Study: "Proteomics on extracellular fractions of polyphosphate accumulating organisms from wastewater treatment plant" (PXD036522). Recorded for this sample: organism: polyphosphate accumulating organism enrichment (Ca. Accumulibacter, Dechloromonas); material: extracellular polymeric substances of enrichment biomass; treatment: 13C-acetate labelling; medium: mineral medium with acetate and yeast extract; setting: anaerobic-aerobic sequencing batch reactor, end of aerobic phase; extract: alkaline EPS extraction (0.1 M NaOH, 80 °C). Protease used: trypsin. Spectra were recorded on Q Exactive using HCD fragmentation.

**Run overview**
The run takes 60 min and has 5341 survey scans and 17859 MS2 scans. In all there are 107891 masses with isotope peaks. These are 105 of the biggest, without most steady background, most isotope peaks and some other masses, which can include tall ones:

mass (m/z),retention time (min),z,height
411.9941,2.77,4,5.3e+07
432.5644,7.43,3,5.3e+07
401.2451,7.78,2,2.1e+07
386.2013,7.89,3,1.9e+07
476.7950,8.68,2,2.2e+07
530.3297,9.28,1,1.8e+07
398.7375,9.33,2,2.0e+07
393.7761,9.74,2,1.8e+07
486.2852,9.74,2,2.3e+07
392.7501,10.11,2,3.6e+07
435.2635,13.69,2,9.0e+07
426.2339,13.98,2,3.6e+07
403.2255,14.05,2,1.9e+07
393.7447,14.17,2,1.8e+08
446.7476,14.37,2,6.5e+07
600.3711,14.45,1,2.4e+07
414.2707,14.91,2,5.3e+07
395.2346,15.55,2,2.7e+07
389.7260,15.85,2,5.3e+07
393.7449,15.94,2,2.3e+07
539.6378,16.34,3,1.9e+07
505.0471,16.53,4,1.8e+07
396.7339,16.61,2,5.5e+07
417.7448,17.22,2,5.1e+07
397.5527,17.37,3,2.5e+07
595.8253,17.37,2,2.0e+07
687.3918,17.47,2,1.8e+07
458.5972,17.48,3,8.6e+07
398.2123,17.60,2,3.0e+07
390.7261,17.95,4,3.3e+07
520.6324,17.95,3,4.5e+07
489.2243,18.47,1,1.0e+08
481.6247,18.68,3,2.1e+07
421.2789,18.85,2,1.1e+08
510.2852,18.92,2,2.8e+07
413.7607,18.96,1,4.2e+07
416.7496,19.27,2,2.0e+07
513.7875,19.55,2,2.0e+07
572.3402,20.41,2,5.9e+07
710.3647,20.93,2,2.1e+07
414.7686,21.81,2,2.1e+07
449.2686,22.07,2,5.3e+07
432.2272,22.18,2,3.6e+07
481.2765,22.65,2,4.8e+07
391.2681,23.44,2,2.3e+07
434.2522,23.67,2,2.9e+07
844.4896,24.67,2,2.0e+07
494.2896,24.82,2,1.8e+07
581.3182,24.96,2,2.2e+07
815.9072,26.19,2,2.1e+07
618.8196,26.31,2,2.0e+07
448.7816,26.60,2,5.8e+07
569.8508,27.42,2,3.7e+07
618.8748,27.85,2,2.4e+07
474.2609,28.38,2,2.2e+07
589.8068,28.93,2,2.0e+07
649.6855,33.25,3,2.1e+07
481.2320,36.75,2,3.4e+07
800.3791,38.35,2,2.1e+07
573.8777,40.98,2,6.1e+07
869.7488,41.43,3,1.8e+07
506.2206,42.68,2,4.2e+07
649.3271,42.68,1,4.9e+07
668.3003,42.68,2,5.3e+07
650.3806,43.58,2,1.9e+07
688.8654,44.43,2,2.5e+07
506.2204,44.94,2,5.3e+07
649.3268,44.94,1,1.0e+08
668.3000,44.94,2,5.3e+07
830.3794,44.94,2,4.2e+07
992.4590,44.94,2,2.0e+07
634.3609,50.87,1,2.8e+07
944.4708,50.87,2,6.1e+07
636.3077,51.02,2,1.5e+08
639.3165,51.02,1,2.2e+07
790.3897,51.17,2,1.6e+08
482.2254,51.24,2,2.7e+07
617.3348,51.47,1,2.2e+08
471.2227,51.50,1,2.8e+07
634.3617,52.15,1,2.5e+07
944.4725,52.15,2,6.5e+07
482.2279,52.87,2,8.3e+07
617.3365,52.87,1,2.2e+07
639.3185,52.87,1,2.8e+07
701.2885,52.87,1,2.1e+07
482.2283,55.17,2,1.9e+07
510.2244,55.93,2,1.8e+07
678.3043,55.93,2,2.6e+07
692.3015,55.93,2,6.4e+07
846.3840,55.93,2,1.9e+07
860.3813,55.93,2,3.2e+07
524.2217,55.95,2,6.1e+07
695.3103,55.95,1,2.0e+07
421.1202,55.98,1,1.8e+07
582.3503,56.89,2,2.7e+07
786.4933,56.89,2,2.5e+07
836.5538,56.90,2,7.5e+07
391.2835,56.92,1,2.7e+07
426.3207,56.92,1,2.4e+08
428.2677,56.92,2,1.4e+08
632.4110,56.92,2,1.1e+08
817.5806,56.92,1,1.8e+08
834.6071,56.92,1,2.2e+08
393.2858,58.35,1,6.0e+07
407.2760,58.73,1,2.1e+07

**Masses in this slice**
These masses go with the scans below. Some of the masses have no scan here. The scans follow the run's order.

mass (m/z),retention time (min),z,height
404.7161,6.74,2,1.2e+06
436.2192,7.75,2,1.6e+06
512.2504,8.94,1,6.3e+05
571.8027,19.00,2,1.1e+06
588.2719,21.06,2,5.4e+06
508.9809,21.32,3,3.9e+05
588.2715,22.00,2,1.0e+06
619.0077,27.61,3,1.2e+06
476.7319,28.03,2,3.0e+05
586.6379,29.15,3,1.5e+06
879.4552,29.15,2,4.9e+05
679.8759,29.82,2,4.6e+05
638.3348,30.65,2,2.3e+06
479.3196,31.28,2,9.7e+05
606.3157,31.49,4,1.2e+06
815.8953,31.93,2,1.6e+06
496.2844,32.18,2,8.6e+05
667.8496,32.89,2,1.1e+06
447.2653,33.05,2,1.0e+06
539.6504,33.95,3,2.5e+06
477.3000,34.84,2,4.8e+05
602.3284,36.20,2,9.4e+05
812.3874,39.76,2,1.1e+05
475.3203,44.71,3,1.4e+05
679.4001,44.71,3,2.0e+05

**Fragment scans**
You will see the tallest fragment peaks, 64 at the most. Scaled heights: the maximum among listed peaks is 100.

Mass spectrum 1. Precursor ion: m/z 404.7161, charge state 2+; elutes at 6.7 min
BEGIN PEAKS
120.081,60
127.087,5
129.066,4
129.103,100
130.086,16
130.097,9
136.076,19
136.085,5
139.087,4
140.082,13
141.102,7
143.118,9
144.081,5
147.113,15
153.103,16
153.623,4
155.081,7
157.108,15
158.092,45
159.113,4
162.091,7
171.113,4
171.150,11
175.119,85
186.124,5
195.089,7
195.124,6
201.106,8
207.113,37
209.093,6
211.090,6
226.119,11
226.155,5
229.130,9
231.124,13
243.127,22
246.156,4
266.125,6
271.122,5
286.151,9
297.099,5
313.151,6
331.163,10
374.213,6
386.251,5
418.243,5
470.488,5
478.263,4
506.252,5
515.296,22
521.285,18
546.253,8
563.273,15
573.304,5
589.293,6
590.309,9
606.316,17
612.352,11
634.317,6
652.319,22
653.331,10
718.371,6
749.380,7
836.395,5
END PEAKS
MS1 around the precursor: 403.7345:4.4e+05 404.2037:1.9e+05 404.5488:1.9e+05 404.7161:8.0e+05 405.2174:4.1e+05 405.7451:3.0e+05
Possible identities:
#1 RMFAGAR, 99%
Peaks accounted for: 175.119 y1, 246.156 y2, 374.213 y4, 521.285 y5, 652.319 y6, 506.252 b4, 563.273 b5, 634.317 b6, 157.108 y1-H2O, 158.092 y1-NH3, 229.130 y2-NH3, 286.151 y3-NH3, 271.122 b2-NH3, 546.253 b5-NH3, 606.316 a6, 120.081 imm F

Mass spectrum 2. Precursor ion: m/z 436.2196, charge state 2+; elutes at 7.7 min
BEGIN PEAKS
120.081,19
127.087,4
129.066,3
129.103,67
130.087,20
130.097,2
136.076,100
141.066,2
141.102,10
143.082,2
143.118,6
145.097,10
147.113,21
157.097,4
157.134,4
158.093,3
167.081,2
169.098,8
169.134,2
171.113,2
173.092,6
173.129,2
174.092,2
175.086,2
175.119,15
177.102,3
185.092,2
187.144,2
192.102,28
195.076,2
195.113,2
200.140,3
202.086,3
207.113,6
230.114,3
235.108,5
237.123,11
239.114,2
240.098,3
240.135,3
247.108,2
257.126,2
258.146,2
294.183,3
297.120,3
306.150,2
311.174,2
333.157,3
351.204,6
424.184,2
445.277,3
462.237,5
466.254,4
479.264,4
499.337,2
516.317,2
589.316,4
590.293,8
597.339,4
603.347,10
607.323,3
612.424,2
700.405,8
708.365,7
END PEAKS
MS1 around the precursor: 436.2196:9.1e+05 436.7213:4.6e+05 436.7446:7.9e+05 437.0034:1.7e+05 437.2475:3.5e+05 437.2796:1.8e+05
Possible identities:
#1 YTQQGFK, 99%
Peaks accounted for: 147.113 y1, 294.183 y2, 351.204 y3, 479.264 y4, 240.135 y4^2+, 607.323 y5, 708.365 y6, 129.103 y1-H2O, 130.087 y1-NH3, 462.237 y4-NH3, 590.293 y5-NH3, 247.108 b2-H2O, 237.123 a2, 230.114 int TQ, 257.126 int QQ, 333.157 int QGF, 120.081 imm F, 136.076 imm Y

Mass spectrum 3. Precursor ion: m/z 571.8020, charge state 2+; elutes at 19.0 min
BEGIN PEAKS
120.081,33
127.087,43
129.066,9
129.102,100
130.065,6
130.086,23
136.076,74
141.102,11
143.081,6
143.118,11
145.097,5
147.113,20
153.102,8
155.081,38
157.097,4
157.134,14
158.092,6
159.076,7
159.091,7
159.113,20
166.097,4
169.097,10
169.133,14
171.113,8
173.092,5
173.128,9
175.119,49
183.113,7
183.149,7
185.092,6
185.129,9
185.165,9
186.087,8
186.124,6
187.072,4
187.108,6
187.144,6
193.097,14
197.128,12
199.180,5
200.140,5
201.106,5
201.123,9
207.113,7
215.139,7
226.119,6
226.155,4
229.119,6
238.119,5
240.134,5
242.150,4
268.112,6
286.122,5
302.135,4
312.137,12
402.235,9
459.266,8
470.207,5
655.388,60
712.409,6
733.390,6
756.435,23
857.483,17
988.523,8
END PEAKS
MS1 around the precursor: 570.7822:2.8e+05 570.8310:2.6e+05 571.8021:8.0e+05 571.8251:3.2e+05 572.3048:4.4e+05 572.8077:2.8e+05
Possible identities:
#1 GPMTTPVGGGIR, 99%
Peaks accounted for: 175.119 y1, 459.266 y5, 655.388 y7, 756.435 y8, 857.483 y9, 988.523 y10, 155.081 b2, 286.122 b3, 158.092 y1-NH3, 268.112 b3-H2O, 470.207 b5-H2O, 127.087 a2

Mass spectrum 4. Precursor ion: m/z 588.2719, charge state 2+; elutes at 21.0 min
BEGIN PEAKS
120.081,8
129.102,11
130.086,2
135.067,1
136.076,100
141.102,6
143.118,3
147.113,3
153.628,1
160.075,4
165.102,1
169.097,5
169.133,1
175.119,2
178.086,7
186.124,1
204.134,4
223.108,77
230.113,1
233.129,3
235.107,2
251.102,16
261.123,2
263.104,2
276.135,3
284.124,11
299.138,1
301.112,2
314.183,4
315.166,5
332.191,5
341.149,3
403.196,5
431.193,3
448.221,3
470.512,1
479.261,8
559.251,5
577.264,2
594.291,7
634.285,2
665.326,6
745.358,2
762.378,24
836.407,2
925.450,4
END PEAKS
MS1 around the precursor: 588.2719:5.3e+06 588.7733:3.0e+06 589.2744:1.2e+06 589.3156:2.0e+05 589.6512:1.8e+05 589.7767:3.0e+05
Possible identities:
#1 SYYPADFQGK, 99%
Peaks accounted for: 147.113 y1, 204.134 y2, 332.191 y3, 479.261 y4, 594.291 y5, 665.326 y6, 762.378 y7, 925.450 y8, 251.102 b2, 129.102 y1-H2O, 130.086 y1-NH3, 186.124 y2-H2O, 314.183 y3-H2O, 315.166 y3-NH3, 577.264 y5-NH3, 745.358 y7-NH3, 223.108 a2, 141.102 int PA-CO, 169.097 int PA, 233.129 int YP-CO, 235.107 int DF-CO, 261.123 int YP, 263.104 int DF, 276.135 int FQ, 284.124 int PAD, 431.193 int PADF, 559.251 int PADFQ, 120.081 imm F, 136.076 imm Y

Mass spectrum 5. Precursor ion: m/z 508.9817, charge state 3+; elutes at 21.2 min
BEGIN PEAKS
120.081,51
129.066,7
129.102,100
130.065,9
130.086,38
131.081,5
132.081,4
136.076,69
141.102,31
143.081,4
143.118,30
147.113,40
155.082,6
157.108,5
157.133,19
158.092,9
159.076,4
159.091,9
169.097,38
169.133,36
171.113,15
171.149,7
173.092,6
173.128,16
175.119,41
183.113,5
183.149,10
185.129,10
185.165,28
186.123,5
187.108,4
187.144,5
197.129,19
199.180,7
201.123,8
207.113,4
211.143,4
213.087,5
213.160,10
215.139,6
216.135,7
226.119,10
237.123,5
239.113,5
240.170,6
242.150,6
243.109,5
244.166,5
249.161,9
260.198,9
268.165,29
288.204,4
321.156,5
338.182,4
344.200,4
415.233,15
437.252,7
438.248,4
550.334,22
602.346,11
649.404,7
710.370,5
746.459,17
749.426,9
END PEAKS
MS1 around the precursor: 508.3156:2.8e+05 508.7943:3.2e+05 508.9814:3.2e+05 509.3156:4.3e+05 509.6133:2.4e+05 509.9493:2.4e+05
Possible identities:
#1 VLTHSKIPVLVYR, 90%
Peaks accounted for: 175.119 y1, 338.182 y2, 437.252 y3, 550.334 y4, 649.404 y5, 746.459 y6, 213.160 b2, 157.108 y1-H2O, 158.092 y1-NH3, 321.156 y2-NH3, 185.165 a2, 136.076 imm Y

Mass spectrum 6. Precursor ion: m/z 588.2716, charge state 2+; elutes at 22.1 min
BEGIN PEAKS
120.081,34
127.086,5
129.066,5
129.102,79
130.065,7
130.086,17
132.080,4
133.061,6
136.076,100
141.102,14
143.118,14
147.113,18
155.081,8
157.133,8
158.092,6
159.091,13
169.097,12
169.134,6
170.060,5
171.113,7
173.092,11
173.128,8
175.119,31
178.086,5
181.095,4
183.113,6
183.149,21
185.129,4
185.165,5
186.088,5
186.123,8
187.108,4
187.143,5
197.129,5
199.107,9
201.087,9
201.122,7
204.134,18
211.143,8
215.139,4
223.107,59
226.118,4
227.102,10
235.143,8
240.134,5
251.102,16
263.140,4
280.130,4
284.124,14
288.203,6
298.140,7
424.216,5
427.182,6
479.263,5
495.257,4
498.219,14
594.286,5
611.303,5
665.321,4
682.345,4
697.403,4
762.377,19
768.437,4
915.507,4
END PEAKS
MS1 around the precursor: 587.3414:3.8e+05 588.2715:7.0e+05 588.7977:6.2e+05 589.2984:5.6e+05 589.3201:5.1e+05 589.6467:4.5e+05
Same precursor as scan 4. The peaks in common include that scan's b2, y1, y2, y4, y5, y6 and y7.
Possible identities:
#1 SYYPADFQGK, 99%
Peaks accounted for: 147.113 y1, 204.134 y2, 479.263 y4, 594.286 y5, 665.321 y6, 762.377 y7, 251.102 b2, 129.102 y1-H2O, 130.086 y1-NH3, 186.123 y2-H2O, 187.108 y2-NH3, 223.107 a2, 284.124 int PAD, 120.081 imm F, 136.076 imm Y

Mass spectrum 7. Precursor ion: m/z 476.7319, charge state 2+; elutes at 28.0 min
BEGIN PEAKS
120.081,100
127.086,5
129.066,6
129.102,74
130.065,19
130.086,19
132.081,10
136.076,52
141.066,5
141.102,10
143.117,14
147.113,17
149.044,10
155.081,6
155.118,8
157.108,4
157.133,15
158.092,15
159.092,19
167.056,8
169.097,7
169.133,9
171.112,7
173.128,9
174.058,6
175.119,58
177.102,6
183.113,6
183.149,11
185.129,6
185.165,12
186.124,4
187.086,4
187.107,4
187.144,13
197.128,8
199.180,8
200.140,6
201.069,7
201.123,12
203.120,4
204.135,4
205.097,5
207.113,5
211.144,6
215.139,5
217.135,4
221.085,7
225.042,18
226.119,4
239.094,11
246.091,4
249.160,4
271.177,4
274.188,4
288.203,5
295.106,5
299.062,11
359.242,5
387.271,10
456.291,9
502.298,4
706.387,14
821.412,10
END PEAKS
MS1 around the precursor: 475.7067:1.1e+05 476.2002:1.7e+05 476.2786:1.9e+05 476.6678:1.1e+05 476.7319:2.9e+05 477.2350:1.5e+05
Possible identities:
#1 MDGFDLVR, 99%
Peaks accounted for: 175.119 y1, 274.188 y2, 387.271 y3, 502.298 y4, 706.387 y6, 821.412 y7, 157.108 y1-H2O, 158.092 y1-NH3, 120.081 imm F

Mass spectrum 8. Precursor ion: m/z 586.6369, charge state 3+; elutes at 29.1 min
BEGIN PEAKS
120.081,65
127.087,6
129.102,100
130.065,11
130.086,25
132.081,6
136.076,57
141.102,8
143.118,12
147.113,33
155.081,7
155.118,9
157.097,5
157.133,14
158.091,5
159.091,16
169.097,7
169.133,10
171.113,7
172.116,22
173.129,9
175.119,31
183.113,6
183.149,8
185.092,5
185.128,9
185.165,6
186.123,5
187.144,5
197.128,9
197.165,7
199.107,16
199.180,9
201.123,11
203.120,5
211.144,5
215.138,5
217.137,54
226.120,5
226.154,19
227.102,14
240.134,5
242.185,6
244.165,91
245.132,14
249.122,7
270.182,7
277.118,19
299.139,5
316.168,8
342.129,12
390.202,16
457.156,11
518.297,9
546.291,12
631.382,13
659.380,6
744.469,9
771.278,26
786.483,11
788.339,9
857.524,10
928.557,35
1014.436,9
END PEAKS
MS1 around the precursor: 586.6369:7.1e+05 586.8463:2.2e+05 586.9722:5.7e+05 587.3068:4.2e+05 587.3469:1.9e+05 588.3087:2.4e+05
Possible identities:
#1 IKFELLPEDDQADPK, 99%
Peaks accounted for: 147.113 y1, 244.165 y2, 788.339 y7, 1014.436 y9, 242.185 b2, 518.297 b4, 631.382 b5, 744.469 b6, 129.102 y1-H2O, 130.086 y1-NH3, 226.154 y2-H2O, 186.123 b3-H2O^2+, 342.129 int PED, 390.202 int FEL, 457.156 int PEDD, 120.081 imm F

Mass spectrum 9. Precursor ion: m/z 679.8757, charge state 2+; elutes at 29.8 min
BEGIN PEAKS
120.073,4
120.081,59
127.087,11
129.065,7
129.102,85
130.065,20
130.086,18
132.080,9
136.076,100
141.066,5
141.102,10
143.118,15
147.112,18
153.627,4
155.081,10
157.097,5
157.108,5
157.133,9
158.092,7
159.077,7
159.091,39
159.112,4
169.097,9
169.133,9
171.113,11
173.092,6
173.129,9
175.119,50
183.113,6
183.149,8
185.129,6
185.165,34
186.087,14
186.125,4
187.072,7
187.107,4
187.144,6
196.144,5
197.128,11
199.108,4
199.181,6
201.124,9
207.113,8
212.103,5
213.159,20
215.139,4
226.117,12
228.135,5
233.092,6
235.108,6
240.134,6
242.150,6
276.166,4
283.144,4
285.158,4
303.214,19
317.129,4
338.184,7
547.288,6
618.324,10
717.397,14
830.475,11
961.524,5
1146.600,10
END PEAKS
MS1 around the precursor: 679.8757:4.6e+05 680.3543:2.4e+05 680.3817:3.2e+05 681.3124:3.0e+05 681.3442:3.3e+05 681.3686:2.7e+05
Possible identities:
#1 LVANMLVASGIDR, 99%
Peaks accounted for: 175.119 y1, 547.288 y5, 618.324 y6, 717.397 y7, 830.475 y8, 961.524 y9, 1146.600 y11, 213.159 b2, 157.108 y1-H2O, 158.092 y1-NH3, 185.165 a2

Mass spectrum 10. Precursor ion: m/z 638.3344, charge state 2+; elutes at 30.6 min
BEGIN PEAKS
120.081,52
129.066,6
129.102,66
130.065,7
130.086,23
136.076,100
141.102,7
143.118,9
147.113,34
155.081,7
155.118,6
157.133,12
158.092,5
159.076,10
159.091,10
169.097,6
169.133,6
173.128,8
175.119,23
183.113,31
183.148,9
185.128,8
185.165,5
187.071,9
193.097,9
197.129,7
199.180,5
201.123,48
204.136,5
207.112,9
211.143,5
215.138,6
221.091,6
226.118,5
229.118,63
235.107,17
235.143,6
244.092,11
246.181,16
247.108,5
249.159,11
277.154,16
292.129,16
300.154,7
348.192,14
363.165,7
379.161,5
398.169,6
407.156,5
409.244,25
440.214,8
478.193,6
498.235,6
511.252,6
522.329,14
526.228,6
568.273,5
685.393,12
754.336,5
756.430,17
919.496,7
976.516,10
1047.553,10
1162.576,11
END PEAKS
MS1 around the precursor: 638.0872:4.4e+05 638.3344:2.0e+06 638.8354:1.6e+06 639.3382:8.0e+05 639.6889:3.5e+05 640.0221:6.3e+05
Possible identities:
#1 IDAGYAYLYVK, 99%
Peaks accounted for: 147.113 y1, 246.181 y2, 409.244 y3, 522.329 y4, 685.393 y5, 756.430 y6, 919.496 y7, 976.516 y8, 1047.553 y9, 1162.576 y10, 229.118 b2, 300.154 b3, 754.336 b7, 129.102 y1-H2O, 130.086 y1-NH3, 201.123 a2, 129.066 int AG, 159.076 int DA-CO, 187.071 int DA, 193.097 int GY-CO, 207.112 int YA-CO, 221.091 int GY, 235.107 int YA, 244.092 int DAG, 249.159 int YL-CO, 277.154 int YL, 292.129 int AGY, 348.192 int AYL, 363.165 int AGYA, 398.169 int YAY, 407.156 int DAGY, 440.214 int YLY, 511.252 int YAYL, 136.076 imm Y

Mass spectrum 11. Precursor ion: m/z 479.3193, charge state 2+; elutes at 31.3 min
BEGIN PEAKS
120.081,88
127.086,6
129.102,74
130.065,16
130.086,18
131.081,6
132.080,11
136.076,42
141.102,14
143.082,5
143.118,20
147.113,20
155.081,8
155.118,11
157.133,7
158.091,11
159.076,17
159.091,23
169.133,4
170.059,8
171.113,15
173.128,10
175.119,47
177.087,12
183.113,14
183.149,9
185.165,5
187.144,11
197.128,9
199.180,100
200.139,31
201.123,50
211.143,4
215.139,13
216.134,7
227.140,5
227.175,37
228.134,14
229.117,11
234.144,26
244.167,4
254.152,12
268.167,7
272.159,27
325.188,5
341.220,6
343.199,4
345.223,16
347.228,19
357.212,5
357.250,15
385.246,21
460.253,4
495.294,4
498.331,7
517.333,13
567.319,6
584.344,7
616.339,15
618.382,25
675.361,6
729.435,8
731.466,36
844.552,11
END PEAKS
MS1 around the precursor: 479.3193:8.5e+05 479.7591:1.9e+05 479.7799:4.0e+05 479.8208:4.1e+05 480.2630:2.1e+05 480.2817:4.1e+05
Possible identities:
#1 ILITGLLSK, 99%
Peaks accounted for: 147.113 y1, 234.144 y2, 347.228 y3, 517.333 y5, 618.382 y6, 731.466 y7, 844.552 y8, 227.175 b2, 498.331 b5, 129.102 y1-H2O, 130.086 y1-NH3, 216.134 y2-H2O, 199.180 a2, 254.152 int ITG-H2O, 272.159 int ITG, 385.246 int LITG

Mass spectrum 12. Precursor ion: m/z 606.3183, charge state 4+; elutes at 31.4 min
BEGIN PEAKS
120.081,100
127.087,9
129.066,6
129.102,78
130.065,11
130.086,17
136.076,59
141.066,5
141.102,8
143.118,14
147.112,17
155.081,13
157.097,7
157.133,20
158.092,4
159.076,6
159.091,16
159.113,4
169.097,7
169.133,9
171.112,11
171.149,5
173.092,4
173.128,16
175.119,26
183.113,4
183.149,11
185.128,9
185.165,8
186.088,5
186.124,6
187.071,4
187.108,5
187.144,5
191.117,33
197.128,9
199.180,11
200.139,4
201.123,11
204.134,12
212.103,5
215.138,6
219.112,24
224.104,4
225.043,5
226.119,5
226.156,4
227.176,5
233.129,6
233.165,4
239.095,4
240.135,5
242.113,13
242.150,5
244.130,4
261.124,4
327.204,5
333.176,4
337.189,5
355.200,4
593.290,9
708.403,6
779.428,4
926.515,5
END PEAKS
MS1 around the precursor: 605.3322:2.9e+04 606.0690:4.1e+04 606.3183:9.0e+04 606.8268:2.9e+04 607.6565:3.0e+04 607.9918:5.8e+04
Possible identities:
#1 AFLPGSLVDMRPVKDTTPYEGK isolated at M+1, 60%
Peaks accounted for: 147.112 y1, 204.134 y2, 333.176 y3, 593.290 y5, 219.112 b2, 129.102 y1-H2O, 130.086 y1-NH3, 186.124 y2-H2O, 187.108 y2-NH3, 191.117 a2, 224.104 int PGS-H2O, 242.113 int PGS, 120.081 imm F, 136.076 imm Y

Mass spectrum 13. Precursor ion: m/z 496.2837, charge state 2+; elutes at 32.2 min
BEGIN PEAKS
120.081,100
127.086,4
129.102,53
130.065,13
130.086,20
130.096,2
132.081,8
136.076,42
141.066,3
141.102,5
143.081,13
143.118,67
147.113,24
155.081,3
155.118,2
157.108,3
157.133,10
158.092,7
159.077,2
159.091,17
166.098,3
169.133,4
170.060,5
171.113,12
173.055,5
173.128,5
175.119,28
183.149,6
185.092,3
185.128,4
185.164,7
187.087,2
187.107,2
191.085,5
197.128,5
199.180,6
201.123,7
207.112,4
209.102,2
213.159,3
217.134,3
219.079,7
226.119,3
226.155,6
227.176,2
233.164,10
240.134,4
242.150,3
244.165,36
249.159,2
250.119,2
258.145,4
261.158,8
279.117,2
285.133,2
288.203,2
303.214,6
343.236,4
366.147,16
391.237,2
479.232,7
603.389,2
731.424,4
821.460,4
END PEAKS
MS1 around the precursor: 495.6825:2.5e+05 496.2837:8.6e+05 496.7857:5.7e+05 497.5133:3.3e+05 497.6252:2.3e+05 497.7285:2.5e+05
Possible identities:
#1 GISMFLVPK, 70%
Peaks accounted for: 147.113 y1, 244.165 y2, 343.236 y3, 603.389 y5, 821.460 y7, 171.113 b2, 258.145 b3, 129.102 y1-H2O, 130.086 y1-NH3, 226.155 y2-H2O, 240.134 b3-H2O, 143.118 a2, 169.133 int VP-CO, 173.128 int IS-CO, 185.164 int LV-CO, 191.085 int SM-CO, 197.128 int VP, 201.123 int IS, 213.159 int LV, 219.079 int SM, 233.164 int FL-CO, 261.158 int FL, 279.117 int MF, 366.147 int SMF, 479.232 int ISMF, 120.081 imm F

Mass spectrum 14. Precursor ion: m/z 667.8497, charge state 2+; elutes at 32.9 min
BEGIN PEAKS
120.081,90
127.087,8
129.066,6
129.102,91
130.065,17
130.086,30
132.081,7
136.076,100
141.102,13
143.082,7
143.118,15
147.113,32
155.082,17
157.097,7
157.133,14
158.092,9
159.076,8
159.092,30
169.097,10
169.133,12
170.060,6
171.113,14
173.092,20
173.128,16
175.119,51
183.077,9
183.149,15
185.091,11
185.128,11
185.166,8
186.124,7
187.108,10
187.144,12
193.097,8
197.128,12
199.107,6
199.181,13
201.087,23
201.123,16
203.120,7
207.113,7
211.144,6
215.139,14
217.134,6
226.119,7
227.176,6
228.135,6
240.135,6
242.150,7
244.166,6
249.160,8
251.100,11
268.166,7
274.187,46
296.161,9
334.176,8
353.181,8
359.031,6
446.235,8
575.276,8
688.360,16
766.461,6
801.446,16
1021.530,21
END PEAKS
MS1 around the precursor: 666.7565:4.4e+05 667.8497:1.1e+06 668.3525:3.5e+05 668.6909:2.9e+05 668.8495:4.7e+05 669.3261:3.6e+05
Possible identities:
#1 EAIGYLLEGDVR, 99%
Peaks accounted for: 175.119 y1, 274.187 y2, 446.235 y4, 575.276 y5, 688.360 y6, 801.446 y7, 1021.530 y9, 201.087 b2, 158.092 y1-NH3, 183.077 b2-H2O, 296.161 b3-H2O, 353.181 b4-H2O, 173.092 a2, 242.150 int AIG, 334.176 int IGY, 136.076 imm Y

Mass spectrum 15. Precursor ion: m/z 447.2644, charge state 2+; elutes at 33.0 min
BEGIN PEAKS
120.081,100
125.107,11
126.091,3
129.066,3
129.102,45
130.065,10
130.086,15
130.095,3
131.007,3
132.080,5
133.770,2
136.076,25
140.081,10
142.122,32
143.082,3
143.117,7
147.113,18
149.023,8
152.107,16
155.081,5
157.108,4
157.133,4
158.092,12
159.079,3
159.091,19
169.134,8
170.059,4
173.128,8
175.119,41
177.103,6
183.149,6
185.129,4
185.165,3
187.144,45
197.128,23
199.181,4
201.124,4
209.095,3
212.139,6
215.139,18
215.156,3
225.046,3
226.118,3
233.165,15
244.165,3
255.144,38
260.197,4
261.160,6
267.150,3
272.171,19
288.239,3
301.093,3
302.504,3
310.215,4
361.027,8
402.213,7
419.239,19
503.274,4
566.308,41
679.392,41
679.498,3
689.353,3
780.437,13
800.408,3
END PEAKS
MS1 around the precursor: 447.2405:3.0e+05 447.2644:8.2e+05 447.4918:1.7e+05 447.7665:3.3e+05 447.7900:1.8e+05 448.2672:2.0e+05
Possible identities:
#1 LTIFFPR, 99%
Peaks accounted for: 175.119 y1, 272.171 y2, 419.239 y3, 566.308 y4, 679.392 y5, 780.437 y6, 215.139 b2, 157.108 y1-H2O, 158.092 y1-NH3, 255.144 y2-NH3, 402.213 y3-NH3, 197.128 b2-H2O, 310.215 b3-H2O, 187.144 a2, 233.165 int IF-CO, 261.160 int IF, 120.081 imm F

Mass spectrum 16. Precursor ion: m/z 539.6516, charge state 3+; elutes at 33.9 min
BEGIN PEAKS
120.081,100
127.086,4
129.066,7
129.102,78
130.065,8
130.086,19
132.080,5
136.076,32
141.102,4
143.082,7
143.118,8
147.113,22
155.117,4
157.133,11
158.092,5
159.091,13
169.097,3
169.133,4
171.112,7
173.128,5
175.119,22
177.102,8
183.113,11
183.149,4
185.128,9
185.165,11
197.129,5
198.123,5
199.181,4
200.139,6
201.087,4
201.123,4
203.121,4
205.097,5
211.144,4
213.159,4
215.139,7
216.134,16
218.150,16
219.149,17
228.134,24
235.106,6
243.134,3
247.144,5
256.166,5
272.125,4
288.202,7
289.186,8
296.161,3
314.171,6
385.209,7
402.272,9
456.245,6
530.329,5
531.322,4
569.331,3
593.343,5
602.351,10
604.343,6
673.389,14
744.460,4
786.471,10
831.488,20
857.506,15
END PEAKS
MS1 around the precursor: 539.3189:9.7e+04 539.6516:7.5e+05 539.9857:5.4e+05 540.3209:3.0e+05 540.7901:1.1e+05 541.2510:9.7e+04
Possible identities:
#1 AGVIGFSKALAAELAAK, 99%
Peaks accounted for: 147.113 y1, 218.150 y2, 289.186 y3, 402.272 y4, 602.351 y6, 673.389 y7, 786.471 y8, 857.506 y9, 129.066 b2, 228.134 b3, 129.102 y1-H2O, 130.086 y1-NH3, 201.123 y2-NH3, 200.139 a3, 143.082 int AA, 143.118 int IG-CO, 157.133 int AL-CO, 171.112 int IG, 177.102 int GF-CO, 185.128 int AL, 185.165 int VI-CO, 198.123 int SK-H2O, 201.087 int AE, 205.097 int GF, 213.159 int VI, 215.139 int EL-CO, 216.134 int SK, 235.106 int FS, 243.134 int EL, 256.166 int ALA, 272.125 int AAE, 296.161 int AEL-H2O, 314.171 int AEL, 385.209 int LAAE, 120.081 imm F

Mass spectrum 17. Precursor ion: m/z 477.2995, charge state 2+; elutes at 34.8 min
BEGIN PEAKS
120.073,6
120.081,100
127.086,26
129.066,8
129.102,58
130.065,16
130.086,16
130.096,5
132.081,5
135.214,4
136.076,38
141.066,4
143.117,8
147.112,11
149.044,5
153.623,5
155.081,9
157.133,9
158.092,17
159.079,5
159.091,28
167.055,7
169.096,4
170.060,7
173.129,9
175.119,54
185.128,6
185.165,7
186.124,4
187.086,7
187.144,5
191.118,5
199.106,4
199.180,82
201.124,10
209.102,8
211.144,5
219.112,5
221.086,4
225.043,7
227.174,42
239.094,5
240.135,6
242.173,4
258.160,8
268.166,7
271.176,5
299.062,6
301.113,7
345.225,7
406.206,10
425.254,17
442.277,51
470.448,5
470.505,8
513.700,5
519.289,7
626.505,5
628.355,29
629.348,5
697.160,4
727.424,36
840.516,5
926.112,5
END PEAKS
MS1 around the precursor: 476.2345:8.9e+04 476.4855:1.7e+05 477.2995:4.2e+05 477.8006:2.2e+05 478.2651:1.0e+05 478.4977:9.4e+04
Possible identities:
#1 LLVWPGLR, 99%
Peaks accounted for: 175.119 y1, 345.225 y3, 442.277 y4, 628.355 y5, 727.424 y6, 840.516 y7, 227.174 b2, 158.092 y1-NH3, 271.176 y2-NH3, 425.254 y4-NH3, 199.180 a2, 127.086 int PG-CO, 155.081 int PG, 268.166 int PGL, 159.091 imm W

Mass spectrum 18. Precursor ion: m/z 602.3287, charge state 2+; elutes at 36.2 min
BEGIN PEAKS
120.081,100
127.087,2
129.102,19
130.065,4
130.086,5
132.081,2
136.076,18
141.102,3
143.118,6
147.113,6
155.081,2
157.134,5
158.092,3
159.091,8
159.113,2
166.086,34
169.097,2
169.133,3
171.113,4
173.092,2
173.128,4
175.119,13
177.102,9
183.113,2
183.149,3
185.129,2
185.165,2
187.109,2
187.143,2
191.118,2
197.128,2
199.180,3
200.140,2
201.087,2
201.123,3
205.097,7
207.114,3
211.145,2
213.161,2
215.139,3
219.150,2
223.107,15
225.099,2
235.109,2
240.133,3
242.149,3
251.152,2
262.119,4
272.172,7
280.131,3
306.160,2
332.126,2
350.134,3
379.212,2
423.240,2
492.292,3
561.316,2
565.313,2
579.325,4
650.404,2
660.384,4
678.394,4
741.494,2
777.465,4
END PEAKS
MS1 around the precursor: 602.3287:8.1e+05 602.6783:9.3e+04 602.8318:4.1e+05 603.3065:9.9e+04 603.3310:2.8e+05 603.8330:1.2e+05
Possible identities:
#1 IGAIHSVVFGGF, 99%
Peaks accounted for: 166.086 y1, 223.107 y2, 280.131 y3, 171.113 b2, 242.149 b3, 492.292 b5, 579.325 b6, 678.394 b7, 777.465 b8, 205.097 y2-H2O, 262.119 y3-H2O, 561.316 b6-H2O, 660.384 b7-H2O, 143.118 a2, 157.134 int AI-CO, 159.113 int SV-CO, 169.097 int SV-H2O, 185.129 int AI, 187.109 int SV, 225.099 int HS, 251.152 int IH, 120.081 imm F

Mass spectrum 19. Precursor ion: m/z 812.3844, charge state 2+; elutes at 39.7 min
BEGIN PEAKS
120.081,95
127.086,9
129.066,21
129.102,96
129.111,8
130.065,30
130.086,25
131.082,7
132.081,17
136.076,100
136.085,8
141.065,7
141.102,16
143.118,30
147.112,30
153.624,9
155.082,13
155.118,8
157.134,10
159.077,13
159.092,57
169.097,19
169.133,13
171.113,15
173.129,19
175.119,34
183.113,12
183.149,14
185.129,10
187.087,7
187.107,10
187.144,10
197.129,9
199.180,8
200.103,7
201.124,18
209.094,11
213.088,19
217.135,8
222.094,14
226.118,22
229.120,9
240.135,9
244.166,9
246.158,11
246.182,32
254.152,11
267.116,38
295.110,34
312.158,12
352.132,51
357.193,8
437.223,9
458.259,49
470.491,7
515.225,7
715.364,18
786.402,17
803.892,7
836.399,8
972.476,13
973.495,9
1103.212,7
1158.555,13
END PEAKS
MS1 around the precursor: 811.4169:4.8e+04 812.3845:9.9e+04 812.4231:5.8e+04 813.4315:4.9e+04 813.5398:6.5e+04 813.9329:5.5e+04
Possible identities:
#1 MYGIWWAGAEPDVK isolated at M+1, 99%
Peaks accounted for: 147.112 y1, 246.182 y2, 458.259 y4, 715.364 y7, 786.402 y8, 972.476 y9, 1158.555 y10, 295.110 b2, 352.132 b3, 129.102 y1-H2O, 130.086 y1-NH3, 267.116 a2, 200.103 int AGA, 312.158 int PDV, 357.193 int GIW, 136.076 imm Y, 159.092 imm W

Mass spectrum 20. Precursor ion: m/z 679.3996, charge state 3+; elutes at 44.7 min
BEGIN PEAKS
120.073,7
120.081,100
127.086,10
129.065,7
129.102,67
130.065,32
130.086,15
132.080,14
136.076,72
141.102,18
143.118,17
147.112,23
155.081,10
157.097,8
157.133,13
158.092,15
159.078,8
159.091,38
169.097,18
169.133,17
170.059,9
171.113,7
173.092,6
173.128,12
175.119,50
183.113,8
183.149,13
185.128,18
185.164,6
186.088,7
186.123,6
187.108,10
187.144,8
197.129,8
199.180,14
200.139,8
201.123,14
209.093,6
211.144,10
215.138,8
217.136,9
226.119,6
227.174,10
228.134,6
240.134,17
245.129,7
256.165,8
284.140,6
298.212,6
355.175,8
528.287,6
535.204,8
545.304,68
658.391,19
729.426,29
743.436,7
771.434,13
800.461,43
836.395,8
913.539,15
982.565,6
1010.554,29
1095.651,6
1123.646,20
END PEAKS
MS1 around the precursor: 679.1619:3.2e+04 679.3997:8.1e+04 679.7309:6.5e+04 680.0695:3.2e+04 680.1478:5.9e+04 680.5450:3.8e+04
Possible identities:
#1 LFRPWAPAALLAALPATTR, 90%
Peaks accounted for: 175.119 y1, 545.304 y5, 658.391 y6, 729.426 y7, 800.461 y8, 913.539 y9, 771.434 b6, 1010.554 b9, 1123.646 b10, 158.092 y1-NH3, 743.436 a6, 982.565 a9, 1095.651 a10, 141.102 int AP-CO, 155.081 int AT-H2O, 157.133 int AL-CO, 169.097 int AP, 173.092 int AT, 183.149 int LP-CO, 185.128 int AL, 199.180 int LL-CO, 211.144 int LP, 227.174 int LL, 240.134 int APA, 256.165 int AAL, 284.140 int PW, 298.212 int ALL, 355.175 int PWA, 120.081 imm F, 159.091 imm W

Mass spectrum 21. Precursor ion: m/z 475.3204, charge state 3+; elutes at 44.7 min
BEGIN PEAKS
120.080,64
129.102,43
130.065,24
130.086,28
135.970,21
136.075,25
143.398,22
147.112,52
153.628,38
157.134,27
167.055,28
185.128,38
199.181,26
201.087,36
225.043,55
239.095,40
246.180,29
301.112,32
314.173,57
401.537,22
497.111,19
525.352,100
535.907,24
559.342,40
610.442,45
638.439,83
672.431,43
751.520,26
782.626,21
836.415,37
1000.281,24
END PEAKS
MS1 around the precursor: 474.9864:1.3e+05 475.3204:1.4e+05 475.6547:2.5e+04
Possible identities:
#1 RVVLGLILAELVK isolated at M+1, 99%
Peaks accounted for: 147.112 y1, 246.180 y2, 559.342 y5, 672.431 y6, 525.352 b5, 638.439 b6, 751.520 b7, 129.102 y1-H2O, 130.086 y1-NH3, 120.080 b2-NH3^2+, 610.442 a6, 314.173 int LAE

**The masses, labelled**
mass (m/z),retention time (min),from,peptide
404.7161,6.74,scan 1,RMFAGAR
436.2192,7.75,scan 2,YTQQGFK
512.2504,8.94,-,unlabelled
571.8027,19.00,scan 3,GPMTTPVGGGIR
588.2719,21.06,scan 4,SYYPADFQGK
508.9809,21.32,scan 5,VLTHSKIPVLVYR
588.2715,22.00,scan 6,SYYPADFQGK
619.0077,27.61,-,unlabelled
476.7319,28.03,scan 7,MDGFDLVR
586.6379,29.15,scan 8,IKFELLPEDDQADPK
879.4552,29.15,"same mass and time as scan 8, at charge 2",IKFELLPEDDQADPK
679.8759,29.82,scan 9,LVANMLVASGIDR
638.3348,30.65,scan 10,IDAGYAYLYVK
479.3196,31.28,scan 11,ILITGLLSK
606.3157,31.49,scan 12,AFLPGSLVDMRPVKDTTPYEGK isolated at M+1 (uncertain)
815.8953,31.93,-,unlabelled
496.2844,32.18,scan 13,GISMFLVPK (uncertain)
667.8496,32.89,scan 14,EAIGYLLEGDVR
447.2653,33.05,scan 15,LTIFFPR
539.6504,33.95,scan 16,AGVIGFSKALAAELAAK
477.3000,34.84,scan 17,LLVWPGLR
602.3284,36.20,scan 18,IGAIHSVVFGGF
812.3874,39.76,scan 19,MYGIWWAGAEPDVK isolated at M+1
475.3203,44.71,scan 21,RVVLGLILAELVK isolated at M+1
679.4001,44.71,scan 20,LFRPWAPAALLAALPATTR